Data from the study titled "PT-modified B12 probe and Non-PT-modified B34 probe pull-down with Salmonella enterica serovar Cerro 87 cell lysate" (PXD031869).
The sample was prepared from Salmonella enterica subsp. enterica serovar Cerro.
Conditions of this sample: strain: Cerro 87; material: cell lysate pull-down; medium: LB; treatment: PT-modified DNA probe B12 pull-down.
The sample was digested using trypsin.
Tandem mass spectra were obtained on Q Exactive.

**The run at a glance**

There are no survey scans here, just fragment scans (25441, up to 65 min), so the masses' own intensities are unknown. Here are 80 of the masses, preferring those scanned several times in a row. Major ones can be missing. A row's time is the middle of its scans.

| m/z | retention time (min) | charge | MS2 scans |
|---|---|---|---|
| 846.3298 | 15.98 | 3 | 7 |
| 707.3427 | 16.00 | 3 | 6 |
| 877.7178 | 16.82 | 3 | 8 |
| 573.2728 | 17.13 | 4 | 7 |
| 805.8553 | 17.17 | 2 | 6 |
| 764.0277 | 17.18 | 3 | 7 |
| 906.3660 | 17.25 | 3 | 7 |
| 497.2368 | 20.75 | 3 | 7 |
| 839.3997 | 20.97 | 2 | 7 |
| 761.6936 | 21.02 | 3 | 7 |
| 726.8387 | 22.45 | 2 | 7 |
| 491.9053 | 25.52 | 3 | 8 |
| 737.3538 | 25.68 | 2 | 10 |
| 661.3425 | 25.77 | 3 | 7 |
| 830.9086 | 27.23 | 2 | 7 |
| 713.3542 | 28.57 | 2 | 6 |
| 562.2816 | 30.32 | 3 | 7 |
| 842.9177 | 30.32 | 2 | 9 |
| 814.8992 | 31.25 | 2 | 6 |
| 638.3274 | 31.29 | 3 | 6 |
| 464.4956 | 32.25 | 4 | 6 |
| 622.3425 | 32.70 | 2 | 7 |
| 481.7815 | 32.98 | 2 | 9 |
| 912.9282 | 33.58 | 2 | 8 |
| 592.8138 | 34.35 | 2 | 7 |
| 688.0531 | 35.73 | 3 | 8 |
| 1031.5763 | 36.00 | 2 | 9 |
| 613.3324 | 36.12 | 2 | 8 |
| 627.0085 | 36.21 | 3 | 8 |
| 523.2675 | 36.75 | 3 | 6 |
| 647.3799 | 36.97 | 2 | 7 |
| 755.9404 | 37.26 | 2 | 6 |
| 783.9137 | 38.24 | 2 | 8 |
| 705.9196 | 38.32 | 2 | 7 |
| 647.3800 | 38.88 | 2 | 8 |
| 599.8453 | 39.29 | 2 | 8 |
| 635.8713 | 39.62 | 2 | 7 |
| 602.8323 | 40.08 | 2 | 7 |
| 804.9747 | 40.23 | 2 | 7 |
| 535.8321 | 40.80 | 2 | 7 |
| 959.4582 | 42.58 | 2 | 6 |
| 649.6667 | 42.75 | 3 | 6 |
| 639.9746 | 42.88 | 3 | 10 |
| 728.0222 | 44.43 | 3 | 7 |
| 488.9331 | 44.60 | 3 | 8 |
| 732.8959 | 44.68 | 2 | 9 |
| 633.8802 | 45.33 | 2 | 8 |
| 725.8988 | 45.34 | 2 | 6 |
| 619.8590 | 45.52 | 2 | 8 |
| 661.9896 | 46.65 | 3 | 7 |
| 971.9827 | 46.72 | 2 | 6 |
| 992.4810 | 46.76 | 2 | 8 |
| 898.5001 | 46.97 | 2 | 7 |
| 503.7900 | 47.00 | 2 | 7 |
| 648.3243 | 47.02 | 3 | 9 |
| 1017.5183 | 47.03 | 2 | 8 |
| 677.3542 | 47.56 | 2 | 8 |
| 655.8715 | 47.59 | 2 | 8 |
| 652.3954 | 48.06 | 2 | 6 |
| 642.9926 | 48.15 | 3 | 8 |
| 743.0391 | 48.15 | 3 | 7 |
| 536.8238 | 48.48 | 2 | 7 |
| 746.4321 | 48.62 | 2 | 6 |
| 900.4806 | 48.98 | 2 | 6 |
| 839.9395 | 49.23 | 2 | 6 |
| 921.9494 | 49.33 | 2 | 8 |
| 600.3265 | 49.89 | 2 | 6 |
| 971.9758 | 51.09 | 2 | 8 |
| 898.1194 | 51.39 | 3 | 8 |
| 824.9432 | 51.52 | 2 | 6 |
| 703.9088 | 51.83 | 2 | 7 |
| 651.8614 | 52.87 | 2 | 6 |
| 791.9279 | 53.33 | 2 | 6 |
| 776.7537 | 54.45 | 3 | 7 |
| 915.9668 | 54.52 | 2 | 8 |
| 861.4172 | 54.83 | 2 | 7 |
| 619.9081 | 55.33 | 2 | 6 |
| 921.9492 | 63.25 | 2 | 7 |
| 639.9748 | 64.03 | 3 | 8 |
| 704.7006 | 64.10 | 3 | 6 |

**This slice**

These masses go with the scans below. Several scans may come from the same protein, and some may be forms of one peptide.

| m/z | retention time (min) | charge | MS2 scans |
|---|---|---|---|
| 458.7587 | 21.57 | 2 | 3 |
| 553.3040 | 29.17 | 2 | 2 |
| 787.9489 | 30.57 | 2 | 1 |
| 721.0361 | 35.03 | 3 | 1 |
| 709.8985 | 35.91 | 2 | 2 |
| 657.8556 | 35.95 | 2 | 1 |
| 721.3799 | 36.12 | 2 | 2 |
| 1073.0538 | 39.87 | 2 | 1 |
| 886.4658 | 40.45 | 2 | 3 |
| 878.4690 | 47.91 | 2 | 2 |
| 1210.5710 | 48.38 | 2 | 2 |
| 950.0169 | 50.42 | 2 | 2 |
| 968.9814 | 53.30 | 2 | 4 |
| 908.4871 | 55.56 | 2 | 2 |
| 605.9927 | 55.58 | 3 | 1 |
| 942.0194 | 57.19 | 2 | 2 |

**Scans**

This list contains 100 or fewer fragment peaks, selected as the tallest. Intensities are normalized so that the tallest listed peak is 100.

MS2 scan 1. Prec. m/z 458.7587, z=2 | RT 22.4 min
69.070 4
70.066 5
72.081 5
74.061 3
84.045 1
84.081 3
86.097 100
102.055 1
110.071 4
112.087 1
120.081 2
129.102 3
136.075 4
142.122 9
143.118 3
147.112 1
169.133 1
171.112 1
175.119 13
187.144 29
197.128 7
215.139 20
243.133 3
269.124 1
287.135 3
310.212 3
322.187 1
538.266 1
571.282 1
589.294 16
Interpretation: no reliable match

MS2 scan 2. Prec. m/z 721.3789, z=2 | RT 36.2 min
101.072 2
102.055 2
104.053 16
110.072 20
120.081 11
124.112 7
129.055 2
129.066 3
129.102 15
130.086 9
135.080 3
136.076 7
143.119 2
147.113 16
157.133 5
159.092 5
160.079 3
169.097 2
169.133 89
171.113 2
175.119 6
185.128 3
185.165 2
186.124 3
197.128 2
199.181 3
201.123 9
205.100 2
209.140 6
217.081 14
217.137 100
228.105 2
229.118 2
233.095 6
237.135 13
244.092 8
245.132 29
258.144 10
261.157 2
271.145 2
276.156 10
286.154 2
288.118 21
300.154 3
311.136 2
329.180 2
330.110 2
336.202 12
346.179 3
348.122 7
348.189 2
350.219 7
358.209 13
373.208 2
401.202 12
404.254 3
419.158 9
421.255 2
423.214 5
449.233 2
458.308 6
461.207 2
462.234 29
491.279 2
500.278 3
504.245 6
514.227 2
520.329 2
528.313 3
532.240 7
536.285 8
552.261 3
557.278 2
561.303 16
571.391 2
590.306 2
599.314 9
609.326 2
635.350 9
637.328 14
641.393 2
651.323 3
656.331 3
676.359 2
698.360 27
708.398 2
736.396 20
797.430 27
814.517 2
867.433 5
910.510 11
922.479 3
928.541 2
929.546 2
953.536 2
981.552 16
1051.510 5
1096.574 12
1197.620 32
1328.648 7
Interpretation: IMTDAIVHVWEK, 99%
Source protein: Glutamate dehydrogenase (A6E75_19200, A0A2T9Q3T5)
What each peak is: 147.113: y1, 276.156: y2, 462.234: y3, 561.303: y4, 698.360: y5, 797.430: y6, 910.510: y7, 981.552: y8, 491.279: y8++, 1096.574: y9, 1197.620: y10, 599.314: y10++, 1328.648: y11, 245.132: b2, 346.179: b3, 461.207: b4, 532.240: b5, 129.102: y1-H2O, 130.086: y1-NH3, 258.144: y2-H2O, 590.306: y10-H2O++, 656.331: y11-NH3++, 514.227: b5-H2O, 217.137: a2, 504.245: a5, 157.133: int. AI-CO, 185.128: int. AI, 205.100: int. MT-CO, 209.140: int. VH-CO, 217.081: int. TD, 233.095: int. MT, 237.135: int. VH, 286.154: int. VW, 288.118: int. TDA, 300.154: int. DAI, 330.110: int. MTD-H2O, 336.202: int. VHV, 348.122: int. MTD, 350.219: int. IVH, 401.202: int. TDAI, 419.158: int. MTDA, 421.255: int. AIVH, 423.214: int. HVW, 102.055: Imm-E, 104.053: Imm-M, 110.072: Imm-H, 159.092: Imm-W

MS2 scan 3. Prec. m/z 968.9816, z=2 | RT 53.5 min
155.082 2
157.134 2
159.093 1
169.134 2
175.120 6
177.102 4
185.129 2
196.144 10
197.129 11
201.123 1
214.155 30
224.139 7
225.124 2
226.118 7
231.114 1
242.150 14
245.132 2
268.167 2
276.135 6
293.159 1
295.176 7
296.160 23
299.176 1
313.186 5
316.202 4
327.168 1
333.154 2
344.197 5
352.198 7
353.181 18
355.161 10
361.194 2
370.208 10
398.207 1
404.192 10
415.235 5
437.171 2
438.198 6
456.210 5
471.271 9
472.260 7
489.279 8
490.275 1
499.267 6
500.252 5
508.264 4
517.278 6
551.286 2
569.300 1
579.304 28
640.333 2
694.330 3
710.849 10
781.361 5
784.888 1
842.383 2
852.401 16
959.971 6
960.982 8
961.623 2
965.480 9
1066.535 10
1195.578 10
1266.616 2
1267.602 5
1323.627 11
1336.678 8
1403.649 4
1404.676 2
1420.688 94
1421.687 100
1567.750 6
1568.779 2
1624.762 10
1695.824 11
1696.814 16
Interpretation: QIAGFPGAETIASDAFWR, 99%
Source protein: Glutamate dehydrogenase (A6E75_19200, A0A2T9Q3T5)
What each peak is: 175.120: y1, 361.194: y2, 508.264: y3, 579.304: y4, 694.330: y5, 781.361: y6, 852.401: y7, 965.480: y8, 1066.535: y9, 1195.578: y10, 1266.616: y11, 1323.627: y12, 1420.688: y13, 710.849: y13++, 1567.750: y14, 1624.762: y15, 1695.824: y16, 242.150: b2, 313.186: b3, 370.208: b4, 517.278: b5, 1403.649: y13-NH3, 224.139: b2-H2O, 225.124: b2-NH3, 295.176: b3-H2O, 296.160: b3-NH3, 352.198: b4-H2O, 353.181: b4-NH3, 499.267: b5-H2O, 500.252: b5-NH3, 214.155: a2, 489.279: a5, 959.971: parent-H2O++, 155.082: int. PG, 157.134: int. IA-CO, 185.129: int. IA, 226.118: int. PGA, 276.135: int. AGF, 355.161: int. PGAE, 456.210: int. PGAET, 159.093: Imm-W, 1421.687: y13 13C, 1696.814: y16 13C

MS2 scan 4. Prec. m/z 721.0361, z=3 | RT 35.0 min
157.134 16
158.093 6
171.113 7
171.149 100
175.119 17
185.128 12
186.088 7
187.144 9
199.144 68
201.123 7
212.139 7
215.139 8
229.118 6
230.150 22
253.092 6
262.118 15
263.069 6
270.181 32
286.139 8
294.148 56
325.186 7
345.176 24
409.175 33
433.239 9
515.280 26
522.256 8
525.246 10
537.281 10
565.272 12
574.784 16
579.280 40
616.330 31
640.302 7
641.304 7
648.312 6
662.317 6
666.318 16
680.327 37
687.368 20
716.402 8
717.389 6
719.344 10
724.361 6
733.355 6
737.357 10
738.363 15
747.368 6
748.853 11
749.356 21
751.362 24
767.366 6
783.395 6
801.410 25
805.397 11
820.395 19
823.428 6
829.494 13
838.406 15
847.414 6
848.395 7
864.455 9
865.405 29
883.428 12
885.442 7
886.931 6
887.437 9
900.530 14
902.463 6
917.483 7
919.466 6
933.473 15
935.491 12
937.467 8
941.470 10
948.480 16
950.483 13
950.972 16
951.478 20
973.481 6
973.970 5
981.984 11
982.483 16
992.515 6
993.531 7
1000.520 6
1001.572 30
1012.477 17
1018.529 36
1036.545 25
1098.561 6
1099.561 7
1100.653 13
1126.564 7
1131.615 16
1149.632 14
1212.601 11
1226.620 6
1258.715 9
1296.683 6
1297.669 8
Interpretation: VVAIQDHTATLFNATGIDM[+15.9949]K, 99%
Source protein: Glutamate dehydrogenase (A6E75_19200, A0A2T9Q3T5)
What each peak is: 294.148: y2, 409.175: y3, 522.256: y4, 579.280: y5, 680.327: y6, 751.362: y7, 865.405: y8, 1012.477: y9, 1226.620: y11, 981.984: y18++, 199.144: b2, 270.181: b3, 864.455: b8, 935.491: b9, 1036.545: b10, 1149.632: b11, 1296.683: b12, 230.150: y2-CH4SO, 345.176: y3-CH4SO, 515.280: y5-CH4SO, 616.330: y6-CH4SO, 662.317: y6-H2O, 687.368: y7-CH4SO, 733.355: y7-H2O, 801.410: y8-CH4SO, 948.480: y9-CH4SO, 937.467: y17-H2O++, 973.481: y18-NH3++, 917.483: b9-H2O, 1018.529: b10-H2O, 1131.615: b11-H2O, 783.395: b15-NH3++, 171.149: a2, 157.134: int. AI-CO, 158.093: int. NA-CO, 171.113: int. VA, 185.128: int. AI, 186.088: int. NA, 187.144: int. TL-CO, 201.123: int. ID-CO, 215.139: int. TL, 229.118: int. ID, 253.092: int. DH, 262.118: int. FN, 263.069: int. DM[+15.9949], 286.139: int. GID, 982.483: y18++ 13C

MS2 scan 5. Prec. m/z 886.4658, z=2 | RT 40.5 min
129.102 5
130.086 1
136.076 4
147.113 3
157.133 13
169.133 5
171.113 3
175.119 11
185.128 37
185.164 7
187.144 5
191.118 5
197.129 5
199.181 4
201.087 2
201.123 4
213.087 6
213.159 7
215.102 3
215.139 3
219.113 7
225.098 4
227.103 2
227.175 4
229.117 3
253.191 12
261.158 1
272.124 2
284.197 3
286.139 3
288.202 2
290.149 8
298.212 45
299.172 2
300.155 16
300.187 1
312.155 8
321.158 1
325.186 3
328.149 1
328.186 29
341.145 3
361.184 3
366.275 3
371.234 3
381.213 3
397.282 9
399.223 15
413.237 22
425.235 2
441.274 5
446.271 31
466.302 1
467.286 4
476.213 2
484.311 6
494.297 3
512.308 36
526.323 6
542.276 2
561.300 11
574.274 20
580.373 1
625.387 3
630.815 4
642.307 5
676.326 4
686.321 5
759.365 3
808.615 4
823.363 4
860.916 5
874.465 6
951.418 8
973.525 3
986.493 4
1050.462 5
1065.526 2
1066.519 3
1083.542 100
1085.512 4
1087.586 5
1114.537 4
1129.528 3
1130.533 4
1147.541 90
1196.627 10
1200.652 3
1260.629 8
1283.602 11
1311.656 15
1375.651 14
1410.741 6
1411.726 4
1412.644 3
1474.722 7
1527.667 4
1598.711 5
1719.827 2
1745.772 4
Interpretation: ALIVDIPVQM[+15.9949]DDGTIR, 99%
Source protein: Glutamate dehydrogenase (A6E75_19200, A0A2T9Q3T5)
What each peak is: 175.119: y1, 288.202: y2, 446.271: y4, 561.300: y5, 676.326: y6, 823.363: y7, 951.418: y8, 476.213: y8++, 1147.541: y10, 574.274: y10++, 1260.629: y11, 630.815: y11++, 1375.651: y12, 1474.722: y13, 185.128: b2, 298.212: b3, 397.282: b4, 512.308: b5, 625.387: b6, 759.365: y7-CH4SO, 986.493: y9-CH4SO, 1083.542: y10-CH4SO, 1129.528: y10-H2O, 542.276: y10-CH4SO++, 1196.627: y11-CH4SO, 1311.656: y12-CH4SO, 494.297: b5-H2O, 157.133: a2, 484.311: a5, 169.133: int. PV-CO, 185.164: int. IV-CO, 187.144: int. TI-CO, 197.129: int. PV, 199.181: int. LI-CO, 201.123: int. DI-CO, 213.159: int. IV, 215.102: int. VD, 215.139: int. TI, 227.175: int. LI, 229.117: int. DI, 325.186: int. PVQ, 328.186: int. IVD, 441.274: int. LIVD, 1130.533: y10-H2O 13C
Further peaks fit a co-eluting peptide: GLTNDALNVTLVEAGER, 2+, precursor 886.46. Ions: 171.113: b2, 361.184: y3, 874.465: y8, 973.525: y9, 1200.652: y11

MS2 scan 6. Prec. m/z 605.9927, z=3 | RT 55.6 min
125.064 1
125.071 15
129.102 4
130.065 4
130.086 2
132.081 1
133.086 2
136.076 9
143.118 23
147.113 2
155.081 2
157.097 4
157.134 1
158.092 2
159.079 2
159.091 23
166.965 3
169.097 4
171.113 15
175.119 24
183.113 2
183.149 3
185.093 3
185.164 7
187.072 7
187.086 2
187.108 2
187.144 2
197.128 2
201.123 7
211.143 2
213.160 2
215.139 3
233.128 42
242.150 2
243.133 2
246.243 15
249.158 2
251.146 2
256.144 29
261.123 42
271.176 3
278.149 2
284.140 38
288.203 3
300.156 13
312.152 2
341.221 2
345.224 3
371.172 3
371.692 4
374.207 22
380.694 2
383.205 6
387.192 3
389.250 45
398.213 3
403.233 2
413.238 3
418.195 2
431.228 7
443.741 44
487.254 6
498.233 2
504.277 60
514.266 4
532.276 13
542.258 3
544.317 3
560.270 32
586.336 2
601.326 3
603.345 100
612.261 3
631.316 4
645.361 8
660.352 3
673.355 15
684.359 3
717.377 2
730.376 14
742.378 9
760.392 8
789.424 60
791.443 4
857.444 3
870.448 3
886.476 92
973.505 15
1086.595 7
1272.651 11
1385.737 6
Interpretation: VAPYLGELSPWVDTLR, 99%
Source protein: Glutamate dehydrogenase (A6E75_19200, A0A2T9Q3T5)
What each peak is: 175.119: y1, 288.203: y2, 389.250: y3, 504.277: y4, 603.345: y5, 789.424: y6, 886.476: y7, 443.741: y7++, 973.505: y8, 487.254: y8++, 1086.595: y9, 1272.651: y11, 1385.737: y12, 171.113: b2, 431.228: b4, 544.317: b5, 730.376: b7, 158.092: y1-NH3, 271.176: y2-NH3, 143.118: a2, 403.233: a4, 157.097: int. SP-CO, 169.097: int. AP, 183.113: int. LS-H2O, 185.093: int. SP, 187.072: int. GE, 187.144: int. TL-CO, 197.128: int. TL-H2O, 201.123: int. LS, 215.139: int. TL, 233.128: int. PY-CO, 243.133: int. EL, 256.144: int. PW-CO, 261.123: int. PY, 284.140: int. PW, 300.156: int. LGE, 371.172: int. SPW, 374.207: int. PYL, 383.205: int. PWV, 413.238: int. LGEL, 498.233: int. PWVD, 560.270: int. PYLGE, 673.355: int. PYLGEL, 136.076: Imm-Y, 159.091: Imm-W

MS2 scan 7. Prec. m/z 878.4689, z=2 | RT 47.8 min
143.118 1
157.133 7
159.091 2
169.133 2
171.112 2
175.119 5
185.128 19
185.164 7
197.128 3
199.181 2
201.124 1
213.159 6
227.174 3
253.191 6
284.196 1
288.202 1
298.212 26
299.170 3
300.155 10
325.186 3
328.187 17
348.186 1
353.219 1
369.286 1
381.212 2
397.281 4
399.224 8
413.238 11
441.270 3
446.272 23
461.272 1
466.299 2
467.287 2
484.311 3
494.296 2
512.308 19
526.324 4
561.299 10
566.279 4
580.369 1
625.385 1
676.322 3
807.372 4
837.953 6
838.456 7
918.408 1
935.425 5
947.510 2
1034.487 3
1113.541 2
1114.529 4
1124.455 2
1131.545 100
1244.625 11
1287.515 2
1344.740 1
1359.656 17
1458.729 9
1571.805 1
Compared with scan 5, the neutral mass is about 15.99 Da lighter. Shared peaks include scan 5's b4, b5, b6, y1, y2, y4, y5 and y6. Shifted by that mass, divided by the ion's charge: that scan's y7 to 807.372, y8 to 935.425, y10 to 1131.545, y10++ to 566.279, y11 to 1244.625.
Interpretation: ALIVDIPVQMDDGTIR, 99%
Source protein: Glutamate dehydrogenase (A6E75_19200, A0A2T9Q3T5)
What each peak is: 175.119: y1, 288.202: y2, 446.272: y4, 561.299: y5, 676.322: y6, 807.372: y7, 935.425: y8, 1034.487: y9, 1131.545: y10, 566.279: y10++, 1244.625: y11, 1359.656: y12, 1458.729: y13, 1571.805: y14, 185.128: b2, 298.212: b3, 397.281: b4, 512.308: b5, 625.385: b6, 918.408: y8-NH3, 1113.541: y10-H2O, 1114.529: y10-NH3, 494.296: b5-H2O, 157.133: a2, 369.286: a4, 484.311: a5, 169.133: int. PV-CO, 185.164: int. IV-CO, 197.128: int. PV, 199.181: int. LI-CO, 213.159: int. IV, 227.174: int. LI, 325.186: int. PVQ, 328.187: int. IVD, 441.270: int. LIVD

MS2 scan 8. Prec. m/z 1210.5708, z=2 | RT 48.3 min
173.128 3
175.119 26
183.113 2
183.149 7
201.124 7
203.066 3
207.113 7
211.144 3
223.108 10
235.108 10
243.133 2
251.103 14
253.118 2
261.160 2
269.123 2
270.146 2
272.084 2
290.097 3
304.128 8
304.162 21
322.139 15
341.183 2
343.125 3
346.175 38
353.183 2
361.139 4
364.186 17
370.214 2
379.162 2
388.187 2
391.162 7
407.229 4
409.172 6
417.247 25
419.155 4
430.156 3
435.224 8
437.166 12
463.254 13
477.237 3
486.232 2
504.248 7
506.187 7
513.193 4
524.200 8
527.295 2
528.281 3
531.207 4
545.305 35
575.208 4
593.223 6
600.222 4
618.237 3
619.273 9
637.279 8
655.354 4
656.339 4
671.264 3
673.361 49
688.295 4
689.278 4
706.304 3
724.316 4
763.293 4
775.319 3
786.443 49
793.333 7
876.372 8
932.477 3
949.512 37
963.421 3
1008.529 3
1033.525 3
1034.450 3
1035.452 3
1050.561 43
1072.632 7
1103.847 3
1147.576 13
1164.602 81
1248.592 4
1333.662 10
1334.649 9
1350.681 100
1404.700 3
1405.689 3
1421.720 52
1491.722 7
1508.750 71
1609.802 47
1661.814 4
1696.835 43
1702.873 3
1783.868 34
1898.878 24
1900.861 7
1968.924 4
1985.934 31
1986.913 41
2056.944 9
Interpretation: LSYASDSSTSAWNTYLQQIER, 99%
Source protein: Glutamate dehydrogenase (A6E75_19200, A0A2T9Q3T5)
What each peak is: 175.119: y1, 304.162: y2, 417.247: y3, 545.305: y4, 673.361: y5, 786.443: y6, 949.512: y7, 1050.561: y8, 1164.602: y9, 1350.681: y10, 1421.720: y11, 1508.750: y12, 1609.802: y13, 1696.835: y14, 1783.868: y15, 1898.878: y16, 1985.934: y17, 2056.944: y18, 201.124: b2, 364.186: b3, 435.224: b4, 637.279: b6, 724.316: b7, 527.295: y4-H2O, 528.281: y4-NH3, 655.354: y5-H2O, 656.339: y5-NH3, 932.477: y7-NH3, 1033.525: y8-NH3, 1147.576: y9-NH3, 1333.662: y10-NH3, 1404.700: y11-NH3, 1491.722: y12-NH3, 183.113: b2-H2O, 346.175: b3-H2O, 504.248: b5-H2O, 619.273: b6-H2O, 706.304: b7-H2O, 793.333: b8-H2O, 173.128: a2, 407.229: a4, 203.066: int. SD, 207.113: int. YA-CO, 223.108: int. SY-CO, 235.108: int. YA, 243.133: int. IE, 251.103: int. SY, 290.097: int. SDS, 304.128: int. SYA-H2O, 322.139: int. SYA, 379.162: int. NTY, 409.172: int. SYAS, 437.166: int. YASD

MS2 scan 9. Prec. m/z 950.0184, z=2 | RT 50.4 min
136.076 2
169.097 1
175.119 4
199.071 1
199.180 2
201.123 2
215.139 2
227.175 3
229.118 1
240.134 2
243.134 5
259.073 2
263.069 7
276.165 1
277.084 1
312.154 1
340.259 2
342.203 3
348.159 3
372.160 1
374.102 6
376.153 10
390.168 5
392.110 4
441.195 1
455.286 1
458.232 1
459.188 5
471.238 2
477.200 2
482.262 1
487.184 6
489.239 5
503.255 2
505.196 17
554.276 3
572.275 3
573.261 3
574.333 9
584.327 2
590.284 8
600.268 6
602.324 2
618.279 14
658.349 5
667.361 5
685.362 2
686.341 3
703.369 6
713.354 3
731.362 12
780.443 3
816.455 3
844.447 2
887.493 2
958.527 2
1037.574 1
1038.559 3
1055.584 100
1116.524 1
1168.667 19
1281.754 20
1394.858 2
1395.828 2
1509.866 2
Interpretation: LEM[+15.9949]DILIPAALEGQITR, 99%
Source protein: Glutamate dehydrogenase (A6E75_19200, A0A2T9Q3T5)
What each peak is: 175.119: y1, 276.165: y2, 574.333: y5, 703.369: y6, 816.455: y7, 887.493: y8, 958.527: y9, 1055.584: y10, 1168.667: y11, 1281.754: y12, 1509.866: y14, 243.134: b2, 390.168: b3, 505.196: b4, 618.279: b5, 731.362: b6, 844.447: b7, 685.362: y6-H2O, 686.341: y6-NH3, 1037.574: y10-H2O, 1038.559: y10-NH3, 372.160: b3-H2O, 441.195: b4-CH4SO, 487.184: b4-H2O, 600.268: b5-H2O, 667.361: b6-CH4SO, 713.354: b6-H2O, 215.139: a2, 477.200: a4, 590.284: a5, 169.097: int. PA, 199.180: int. IL-CO, 201.123: int. DI-CO, 227.175: int. IL, 229.118: int. DI, 240.134: int. PAA, 259.073: int. EM[+15.9949]-H2O, 263.069: int. M[+15.9949]D, 277.084: int. EM[+15.9949], 340.259: int. ILI, 342.203: int. DIL, 374.102: int. EM[+15.9949]D-H2O, 376.153: int. M[+15.9949]DI, 392.110: int. EM[+15.9949]D, 455.286: int. DILI, 482.262: int. PAALE, 489.239: int. M[+15.9949]DIL

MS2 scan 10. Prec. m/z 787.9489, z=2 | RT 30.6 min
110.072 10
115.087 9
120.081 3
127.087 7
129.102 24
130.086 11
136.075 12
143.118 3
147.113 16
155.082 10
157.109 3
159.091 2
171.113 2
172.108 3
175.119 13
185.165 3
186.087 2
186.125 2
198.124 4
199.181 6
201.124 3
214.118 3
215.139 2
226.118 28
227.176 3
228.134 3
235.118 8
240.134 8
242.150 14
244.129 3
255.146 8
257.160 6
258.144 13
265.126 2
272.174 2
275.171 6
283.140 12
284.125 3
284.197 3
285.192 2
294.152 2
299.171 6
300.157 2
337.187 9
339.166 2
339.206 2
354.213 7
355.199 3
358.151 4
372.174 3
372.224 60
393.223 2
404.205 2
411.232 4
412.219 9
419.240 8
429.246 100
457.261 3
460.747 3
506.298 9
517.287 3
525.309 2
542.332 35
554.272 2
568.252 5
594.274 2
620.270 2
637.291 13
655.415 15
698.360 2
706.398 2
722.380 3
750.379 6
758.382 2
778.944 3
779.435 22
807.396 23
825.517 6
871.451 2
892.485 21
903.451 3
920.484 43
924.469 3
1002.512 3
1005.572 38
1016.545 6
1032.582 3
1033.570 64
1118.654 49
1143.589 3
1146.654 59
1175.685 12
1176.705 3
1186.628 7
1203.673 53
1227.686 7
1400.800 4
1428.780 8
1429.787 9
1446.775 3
Interpretation: RYTSEIGIIIGPQK, 99%
Source protein: Glutamate dehydrogenase (A6E75_19200, A0A2T9Q3T5)
What each peak is: 147.113: y1, 275.171: y2, 372.224: y3, 429.246: y4, 542.332: y5, 655.415: y6, 825.517: y8, 637.291: b5, 750.379: b6, 807.396: b7, 404.205: b7++, 920.484: b8, 460.747: b8++, 1033.570: b9, 517.287: b9++, 1146.654: b10, 1203.673: b11, 1428.780: b13, 129.102: y1-H2O, 130.086: y1-NH3, 257.160: y2-H2O, 258.144: y2-NH3, 354.213: y3-H2O, 355.199: y3-NH3, 411.232: y4-H2O, 412.219: y4-NH3, 525.309: y5-NH3, 620.270: b5-NH3, 903.451: b8-NH3, 1016.545: b9-NH3, 393.223: a3, 722.380: a6, 892.485: a8, 1005.572: a9, 1118.654: a10, 1175.685: a11, 778.944: parent-H2O++, 779.435: parent-NH3++, 127.087: int. GP-CO, 143.118: int. IG-CO, 155.082: int. GP, 171.113: int. IG, 198.124: int. PQ-CO, 199.181: int. II-CO, 226.118: int. PQ, 227.176: int. II, 283.140: int. GPQ, 284.197: int. IGI, 300.157: int. EIG, 136.075: Imm-Y, 1429.787: b13 13C

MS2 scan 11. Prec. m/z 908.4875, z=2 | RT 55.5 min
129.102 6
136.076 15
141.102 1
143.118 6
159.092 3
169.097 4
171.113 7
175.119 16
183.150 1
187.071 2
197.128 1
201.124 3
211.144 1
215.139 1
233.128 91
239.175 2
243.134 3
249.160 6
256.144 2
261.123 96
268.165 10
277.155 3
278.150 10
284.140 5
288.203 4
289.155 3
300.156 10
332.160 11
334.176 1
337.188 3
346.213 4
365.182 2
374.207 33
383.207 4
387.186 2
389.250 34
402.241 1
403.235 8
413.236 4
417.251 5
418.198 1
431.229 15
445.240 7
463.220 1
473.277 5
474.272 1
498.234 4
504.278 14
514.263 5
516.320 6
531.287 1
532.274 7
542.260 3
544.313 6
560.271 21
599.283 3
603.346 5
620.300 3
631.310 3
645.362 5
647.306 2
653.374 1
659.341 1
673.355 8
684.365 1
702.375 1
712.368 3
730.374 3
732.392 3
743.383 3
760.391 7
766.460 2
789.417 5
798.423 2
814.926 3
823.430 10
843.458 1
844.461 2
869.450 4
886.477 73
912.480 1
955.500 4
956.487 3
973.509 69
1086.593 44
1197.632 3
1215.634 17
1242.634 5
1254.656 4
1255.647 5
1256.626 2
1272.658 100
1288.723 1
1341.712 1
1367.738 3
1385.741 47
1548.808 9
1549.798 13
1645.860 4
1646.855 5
Same neutral mass as scan 6, in a different charge state and at about the same time. The peaks in common include scan 6's y3, y4, y5, y7, y8, y9, y11 and y12.
Interpretation: VAPYLGELSPWVDTLR, 99%
Source protein: Glutamate dehydrogenase (A6E75_19200, A0A2T9Q3T5)
What each peak is: 175.119: y1, 288.203: y2, 389.250: y3, 504.278: y4, 603.346: y5, 886.477: y7, 973.509: y8, 1086.593: y9, 1215.634: y10, 1272.658: y11, 1385.741: y12, 1548.808: y13, 1645.860: y14, 823.430: y14++, 171.113: b2, 268.165: b3, 431.229: b4, 544.313: b5, 730.374: b7, 843.458: b8, 869.450: y7-NH3, 955.500: y8-H2O, 956.487: y8-NH3, 1197.632: y10-H2O, 1254.656: y11-H2O, 1367.738: y12-H2O, 684.365: y12-H2O++, 814.926: y14-NH3++, 712.368: b7-H2O, 912.480: b9-H2O, 143.118: a2, 403.235: a4, 516.320: a5, 141.102: int. AP-CO, 169.097: int. AP, 187.071: int. GE, 197.128: int. TL-H2O, 201.124: int. LS, 215.139: int. TL, 233.128: int. PY-CO, 243.134: int. EL, 249.160: int. YL-CO, 256.144: int. PW-CO, 261.123: int. PY, 277.155: int. YL, 284.140: int. PW, 300.156: int. LGE, 332.160: int. APY, 334.176: int. YLG, 374.207: int. PYL, 383.207: int. PWV, 387.186: int. GELS, 413.236: int. LGEL, 463.220: int. YLGE, 498.234: int. PWVD, 560.271: int. PYLGE, 599.283: int. PWVDT, 673.355: int. PYLGEL, 136.076: Imm-Y, 159.092: Imm-W, 1549.798: y13 13C, 1646.855: y14 13C

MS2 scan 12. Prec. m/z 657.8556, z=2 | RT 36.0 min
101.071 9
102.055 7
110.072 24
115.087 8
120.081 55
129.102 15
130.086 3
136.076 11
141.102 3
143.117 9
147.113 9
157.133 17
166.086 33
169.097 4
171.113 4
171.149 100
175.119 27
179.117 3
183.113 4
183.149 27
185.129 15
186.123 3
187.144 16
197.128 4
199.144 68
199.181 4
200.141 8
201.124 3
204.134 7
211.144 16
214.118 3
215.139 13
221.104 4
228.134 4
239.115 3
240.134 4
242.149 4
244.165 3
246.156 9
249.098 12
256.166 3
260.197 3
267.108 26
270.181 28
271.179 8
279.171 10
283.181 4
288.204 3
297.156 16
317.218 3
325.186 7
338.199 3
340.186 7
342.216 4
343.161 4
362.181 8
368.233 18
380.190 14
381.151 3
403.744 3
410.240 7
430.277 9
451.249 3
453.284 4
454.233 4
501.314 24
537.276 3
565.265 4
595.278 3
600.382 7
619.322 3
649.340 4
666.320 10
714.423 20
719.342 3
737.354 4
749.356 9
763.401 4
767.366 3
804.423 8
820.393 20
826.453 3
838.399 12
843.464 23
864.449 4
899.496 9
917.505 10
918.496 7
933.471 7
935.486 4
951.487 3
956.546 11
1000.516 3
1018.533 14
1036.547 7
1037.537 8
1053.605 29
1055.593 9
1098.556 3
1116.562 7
Relative to scan 4, the neutral mass is about 846.39 Da lighter. Recurring here: scan 4's b2, b3, b8, b9 and b10. Moved by the same mass: that scan's y9 to 166.086 (y1 here).
Interpretation: VVAIQDHTATLF, 99%
Source protein: Glutamate dehydrogenase (A6E75_19200, A0A2T9Q3T5)
What each peak is: 166.086: y1, 279.171: y2, 451.249: y4, 1116.562: y10, 199.144: b2, 270.181: b3, 763.401: b7, 864.449: b8, 935.486: b9, 1036.547: b10, 1098.556: y10-H2O, 1018.533: b10-H2O, 171.149: a2, 649.340: parent-NH3++, 381.151: int. QDH, 101.071: Imm-Q, 110.072: Imm-H, 120.081: Imm-F

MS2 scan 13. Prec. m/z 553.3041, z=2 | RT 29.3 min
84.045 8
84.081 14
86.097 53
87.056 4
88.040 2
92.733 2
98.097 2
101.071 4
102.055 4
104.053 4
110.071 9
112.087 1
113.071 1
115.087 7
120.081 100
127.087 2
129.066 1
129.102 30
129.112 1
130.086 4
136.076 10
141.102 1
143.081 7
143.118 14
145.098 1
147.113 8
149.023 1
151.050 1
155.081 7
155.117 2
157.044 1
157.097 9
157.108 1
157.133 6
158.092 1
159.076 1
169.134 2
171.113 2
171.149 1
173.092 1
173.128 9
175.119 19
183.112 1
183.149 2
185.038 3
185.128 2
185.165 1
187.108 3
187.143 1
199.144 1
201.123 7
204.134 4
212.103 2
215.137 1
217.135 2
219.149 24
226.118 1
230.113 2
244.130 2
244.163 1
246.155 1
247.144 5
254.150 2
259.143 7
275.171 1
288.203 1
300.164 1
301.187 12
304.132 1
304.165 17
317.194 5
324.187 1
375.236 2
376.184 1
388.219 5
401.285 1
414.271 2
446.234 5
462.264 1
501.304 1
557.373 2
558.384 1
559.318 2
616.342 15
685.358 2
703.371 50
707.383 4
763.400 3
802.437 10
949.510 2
Interpretation: GVFVSGLEAAR, 99%
Source protein: Glutamate dehydrogenase (A6E75_19200, A0A2T9Q3T5)
What each peak is: 175.119: y1, 246.155: y2, 317.194: y3, 446.234: y4, 559.318: y5, 616.342: y6, 703.371: y7, 802.437: y8, 949.510: y9, 157.097: b2, 304.165: b3, 157.108: y1-H2O, 158.092: y1-NH3, 300.164: y3-NH3, 685.358: y7-H2O, 129.102: a2, 115.087: int. AA-CO, 143.081: int. AA, 143.118: int. GL-CO, 171.113: int. GL, 187.108: int. VS, 219.149: int. VF-CO, 226.118: int. VSG-H2O, 244.130: int. VSG, 247.144: int. VF, 84.045: Imm-E-H2O, 86.097: Imm-L/I, 102.055: Imm-E, 112.087: Imm-R-NH3, 120.081: Imm-F, 129.112: Imm-R

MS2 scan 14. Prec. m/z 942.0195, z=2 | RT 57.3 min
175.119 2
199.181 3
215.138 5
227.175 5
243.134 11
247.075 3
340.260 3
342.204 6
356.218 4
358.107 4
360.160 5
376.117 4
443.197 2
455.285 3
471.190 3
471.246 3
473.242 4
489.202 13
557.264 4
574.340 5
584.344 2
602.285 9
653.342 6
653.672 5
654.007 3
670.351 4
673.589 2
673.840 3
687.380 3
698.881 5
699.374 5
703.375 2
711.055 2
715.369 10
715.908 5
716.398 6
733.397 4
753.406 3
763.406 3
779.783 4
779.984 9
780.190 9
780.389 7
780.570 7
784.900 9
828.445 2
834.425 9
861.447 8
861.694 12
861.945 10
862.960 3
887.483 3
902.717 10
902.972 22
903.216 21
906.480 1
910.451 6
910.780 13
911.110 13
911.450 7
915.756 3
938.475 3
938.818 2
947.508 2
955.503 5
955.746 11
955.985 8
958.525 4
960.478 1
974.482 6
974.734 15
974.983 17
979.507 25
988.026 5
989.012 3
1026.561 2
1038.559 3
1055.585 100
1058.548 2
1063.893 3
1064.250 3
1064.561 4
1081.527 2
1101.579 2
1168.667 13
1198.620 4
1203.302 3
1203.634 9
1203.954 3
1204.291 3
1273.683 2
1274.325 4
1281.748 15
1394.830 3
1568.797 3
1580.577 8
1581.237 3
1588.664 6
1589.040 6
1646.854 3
Against scan 9, this peptide measures about 16.00 Da lighter. The peaks in common include that scan's y1, y5, y6, y8, y9, y10, y11 and y12. Moved by the same mass: scan 9's b4 to 489.202, b5 to 602.285, b6 to 715.369, b7 to 828.445.
Interpretation: LEMDILIPAALEGQITR, 99%
Source protein: Glutamate dehydrogenase (A6E75_19200, A0A2T9Q3T5)
What each peak is: 175.119: y1, 574.340: y5, 703.375: y6, 887.483: y8, 958.525: y9, 1055.585: y10, 1168.667: y11, 1281.748: y12, 1394.830: y13, 243.134: b2, 489.202: b4, 602.285: b5, 715.369: b6, 828.445: b7, 1038.559: y10-NH3, 471.190: b4-H2O, 215.138: a2, 340.260: int. ILI, 342.204: int. DIL, 358.107: int. EMD-H2O, 360.160: int. MDI, 376.117: int. EMD, 455.285: int. DILI, 473.242: int. MDIL

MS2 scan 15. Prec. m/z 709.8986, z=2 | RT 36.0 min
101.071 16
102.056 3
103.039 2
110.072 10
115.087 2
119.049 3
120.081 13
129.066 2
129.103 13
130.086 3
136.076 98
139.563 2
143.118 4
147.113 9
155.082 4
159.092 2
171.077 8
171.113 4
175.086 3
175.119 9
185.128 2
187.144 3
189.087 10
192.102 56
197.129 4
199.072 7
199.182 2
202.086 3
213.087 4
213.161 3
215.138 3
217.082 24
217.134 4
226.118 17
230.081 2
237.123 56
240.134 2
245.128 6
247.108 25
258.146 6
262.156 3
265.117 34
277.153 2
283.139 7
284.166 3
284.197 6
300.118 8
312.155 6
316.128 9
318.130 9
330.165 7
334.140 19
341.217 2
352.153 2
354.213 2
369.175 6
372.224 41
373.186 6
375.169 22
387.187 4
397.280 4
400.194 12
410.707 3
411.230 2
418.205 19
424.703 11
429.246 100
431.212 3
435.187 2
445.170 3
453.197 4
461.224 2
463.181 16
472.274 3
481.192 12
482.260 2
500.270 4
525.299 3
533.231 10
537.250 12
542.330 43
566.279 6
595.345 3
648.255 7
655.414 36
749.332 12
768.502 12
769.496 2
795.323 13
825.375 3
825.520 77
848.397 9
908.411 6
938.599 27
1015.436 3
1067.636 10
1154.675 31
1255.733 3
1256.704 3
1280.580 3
Compared with scan 10, the neutral mass is about 156.10 Da lighter. The peaks in common include scan 10's y1, y3, y4, y5, y6 and y8. Shifted by that mass: scan 10's b5 to 481.192 (b4 here).
Interpretation: YTSEIGIIIGPQK, 99%
Source protein: Glutamate dehydrogenase (A6E75_19200, A0A2T9Q3T5)
What each peak is: 147.113: y1, 372.224: y3, 429.246: y4, 542.330: y5, 655.414: y6, 768.502: y7, 825.520: y8, 938.599: y9, 1067.636: y10, 1154.675: y11, 1255.733: y12, 265.117: b2, 352.153: b3, 481.192: b4, 129.103: y1-H2O, 130.086: y1-NH3, 258.146: y2-NH3, 354.213: y3-H2O, 525.299: y5-NH3, 247.108: b2-H2O, 334.140: b3-H2O, 463.181: b4-H2O, 237.123: a2, 453.197: a4, 143.118: int. IG-CO, 155.082: int. GP, 171.077: int. TS-H2O, 171.113: int. IG, 189.087: int. TS, 199.072: int. SE-H2O, 217.082: int. SE, 226.118: int. PQ, 283.139: int. GPQ, 284.197: int. IGI, 300.118: int. TSE-H2O, 312.155: int. SEI-H2O, 318.130: int. TSE, 330.165: int. SEI, 387.187: int. SEIG, 397.280: int. IGII, 431.212: int. TSEI, 101.071: Imm-Q, 102.056: Imm-E, 136.076: Imm-Y

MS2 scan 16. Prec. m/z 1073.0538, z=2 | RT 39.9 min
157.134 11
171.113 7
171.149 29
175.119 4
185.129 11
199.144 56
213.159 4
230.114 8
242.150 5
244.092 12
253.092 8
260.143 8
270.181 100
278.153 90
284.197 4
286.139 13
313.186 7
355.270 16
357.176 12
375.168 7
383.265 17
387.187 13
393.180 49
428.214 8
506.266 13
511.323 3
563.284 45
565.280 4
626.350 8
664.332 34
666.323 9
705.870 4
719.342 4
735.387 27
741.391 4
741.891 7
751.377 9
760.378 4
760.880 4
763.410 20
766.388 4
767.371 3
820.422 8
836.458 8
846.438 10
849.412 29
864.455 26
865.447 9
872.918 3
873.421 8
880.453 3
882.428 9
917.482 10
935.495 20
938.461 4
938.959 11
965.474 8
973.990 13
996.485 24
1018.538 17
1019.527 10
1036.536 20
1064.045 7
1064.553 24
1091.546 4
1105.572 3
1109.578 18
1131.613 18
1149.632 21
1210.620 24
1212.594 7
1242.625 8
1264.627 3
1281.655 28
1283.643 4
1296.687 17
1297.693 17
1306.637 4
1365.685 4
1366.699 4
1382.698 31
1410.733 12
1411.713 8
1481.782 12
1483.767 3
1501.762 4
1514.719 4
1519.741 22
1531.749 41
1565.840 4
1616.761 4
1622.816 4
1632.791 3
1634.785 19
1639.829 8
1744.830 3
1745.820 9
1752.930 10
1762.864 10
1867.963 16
Compared with scan 4, this peptide measures about 15.99 Da lighter. Recurring here: scan 4's b2, b3, b8, b9, b10, b11 and b12. Shifted by that mass: that scan's y2 to 278.153, y3 to 393.180, y4 to 506.266, y5 to 563.284, y6 to 664.332.
Interpretation: VVAIQDHTATLFNATGIDMK, 99%
Source protein: Glutamate dehydrogenase (A6E75_19200, A0A2T9Q3T5)
What each peak is: 278.153: y2, 393.180: y3, 506.266: y4, 563.284: y5, 664.332: y6, 849.412: y8, 996.485: y9, 1109.578: y10, 1210.620: y11, 1281.655: y12, 1382.698: y13, 1519.741: y14, 760.378: y14++, 1634.785: y15, 1762.864: y16, 938.461: y17++, 973.990: y18++, 199.144: b2, 270.181: b3, 383.265: b4, 511.323: b5, 626.350: b6, 763.410: b7, 864.455: b8, 935.495: b9, 1036.536: b10, 1149.632: b11, 1296.687: b12, 1410.733: b13, 705.870: b13++, 1481.782: b14, 741.391: b14++, 1639.829: b16, 820.422: b16++, 1752.930: b17, 1867.963: b18, 260.143: y2-H2O, 375.168: y3-H2O, 1091.546: y10-H2O, 1264.627: y12-NH3, 1365.685: y13-NH3, 1501.762: y14-H2O, 751.377: y14-H2O++, 1616.761: y15-H2O, 1744.830: y16-H2O, 1745.820: y16-NH3, 872.918: y16-H2O++, 873.421: y16-NH3++, 965.474: y18-NH3++, 846.438: b8-H2O, 917.482: b9-H2O, 1018.538: b10-H2O, 1019.527: b10-NH3, 1131.613: b11-H2O, 1622.816: b16-NH3, 171.149: a2, 355.270: a4, 836.458: a8, 1064.045: parent-H2O++, 1064.553: parent-NH3++, 157.134: int. AI-CO, 171.113: int. VA, 185.129: int. AI, 230.114: int. ATG, 242.150: int. IQ, 244.092: int. QD, 253.092: int. DH, 284.197: int. VAI, 286.139: int. GID, 313.186: int. AIQ, 357.176: int. IQD, 387.187: int. TGID, 428.214: int. AIQD, 760.880: y14++ 13C, 1297.693: b12 13C, 1366.699: y13-NH3 13C

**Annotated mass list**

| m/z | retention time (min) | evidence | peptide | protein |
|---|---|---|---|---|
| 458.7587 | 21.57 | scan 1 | unknown | - |
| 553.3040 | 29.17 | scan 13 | GVFVSGLEAAR | Glutamate dehydrogenase (A0A2T9Q3T5) |
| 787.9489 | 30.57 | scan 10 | RYTSEIGIIIGPQK | Glutamate dehydrogenase (A0A2T9Q3T5) |
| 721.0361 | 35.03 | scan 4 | VVAIQDHTATLFNATGIDM[+15.9949]K | Glutamate dehydrogenase (A0A2T9Q3T5) |
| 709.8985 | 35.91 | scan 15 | YTSEIGIIIGPQK | Glutamate dehydrogenase (A0A2T9Q3T5) |
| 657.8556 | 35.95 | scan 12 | VVAIQDHTATLF | Glutamate dehydrogenase (A0A2T9Q3T5) |
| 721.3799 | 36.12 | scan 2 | IMTDAIVHVWEK | Glutamate dehydrogenase (A0A2T9Q3T5) |
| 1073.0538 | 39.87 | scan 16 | VVAIQDHTATLFNATGIDMK | Glutamate dehydrogenase (A0A2T9Q3T5) |
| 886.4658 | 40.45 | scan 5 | ALIVDIPVQM[+15.9949]DDGTIR | Glutamate dehydrogenase (A0A2T9Q3T5) |
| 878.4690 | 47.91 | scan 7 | ALIVDIPVQMDDGTIR | Glutamate dehydrogenase (A0A2T9Q3T5) |
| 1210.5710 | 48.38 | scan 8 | LSYASDSSTSAWNTYLQQIER | Glutamate dehydrogenase (A0A2T9Q3T5) |
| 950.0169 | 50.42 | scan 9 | LEM[+15.9949]DILIPAALEGQITR | Glutamate dehydrogenase (A0A2T9Q3T5) |
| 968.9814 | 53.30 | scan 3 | QIAGFPGAETIASDAFWR | Glutamate dehydrogenase (A0A2T9Q3T5) |
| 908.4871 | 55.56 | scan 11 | VAPYLGELSPWVDTLR | Glutamate dehydrogenase (A0A2T9Q3T5) |
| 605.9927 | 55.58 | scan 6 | VAPYLGELSPWVDTLR | Glutamate dehydrogenase (A0A2T9Q3T5) |
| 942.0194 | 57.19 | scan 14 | LEMDILIPAALEGQITR | Glutamate dehydrogenase (A0A2T9Q3T5) |

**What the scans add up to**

- Scans 2, 3, 4, 5, 6, 7, 8, 9, 10, 11, 12, 13, 14, 15 and 16: 11 peptides of Glutamate dehydrogenase (A6E75_19200, A0A2T9Q3T5). These scans cover residues 4-40, 45-60, 134-147, 200-210, 244-263, 274-308 and 381-392 of its 424 residues.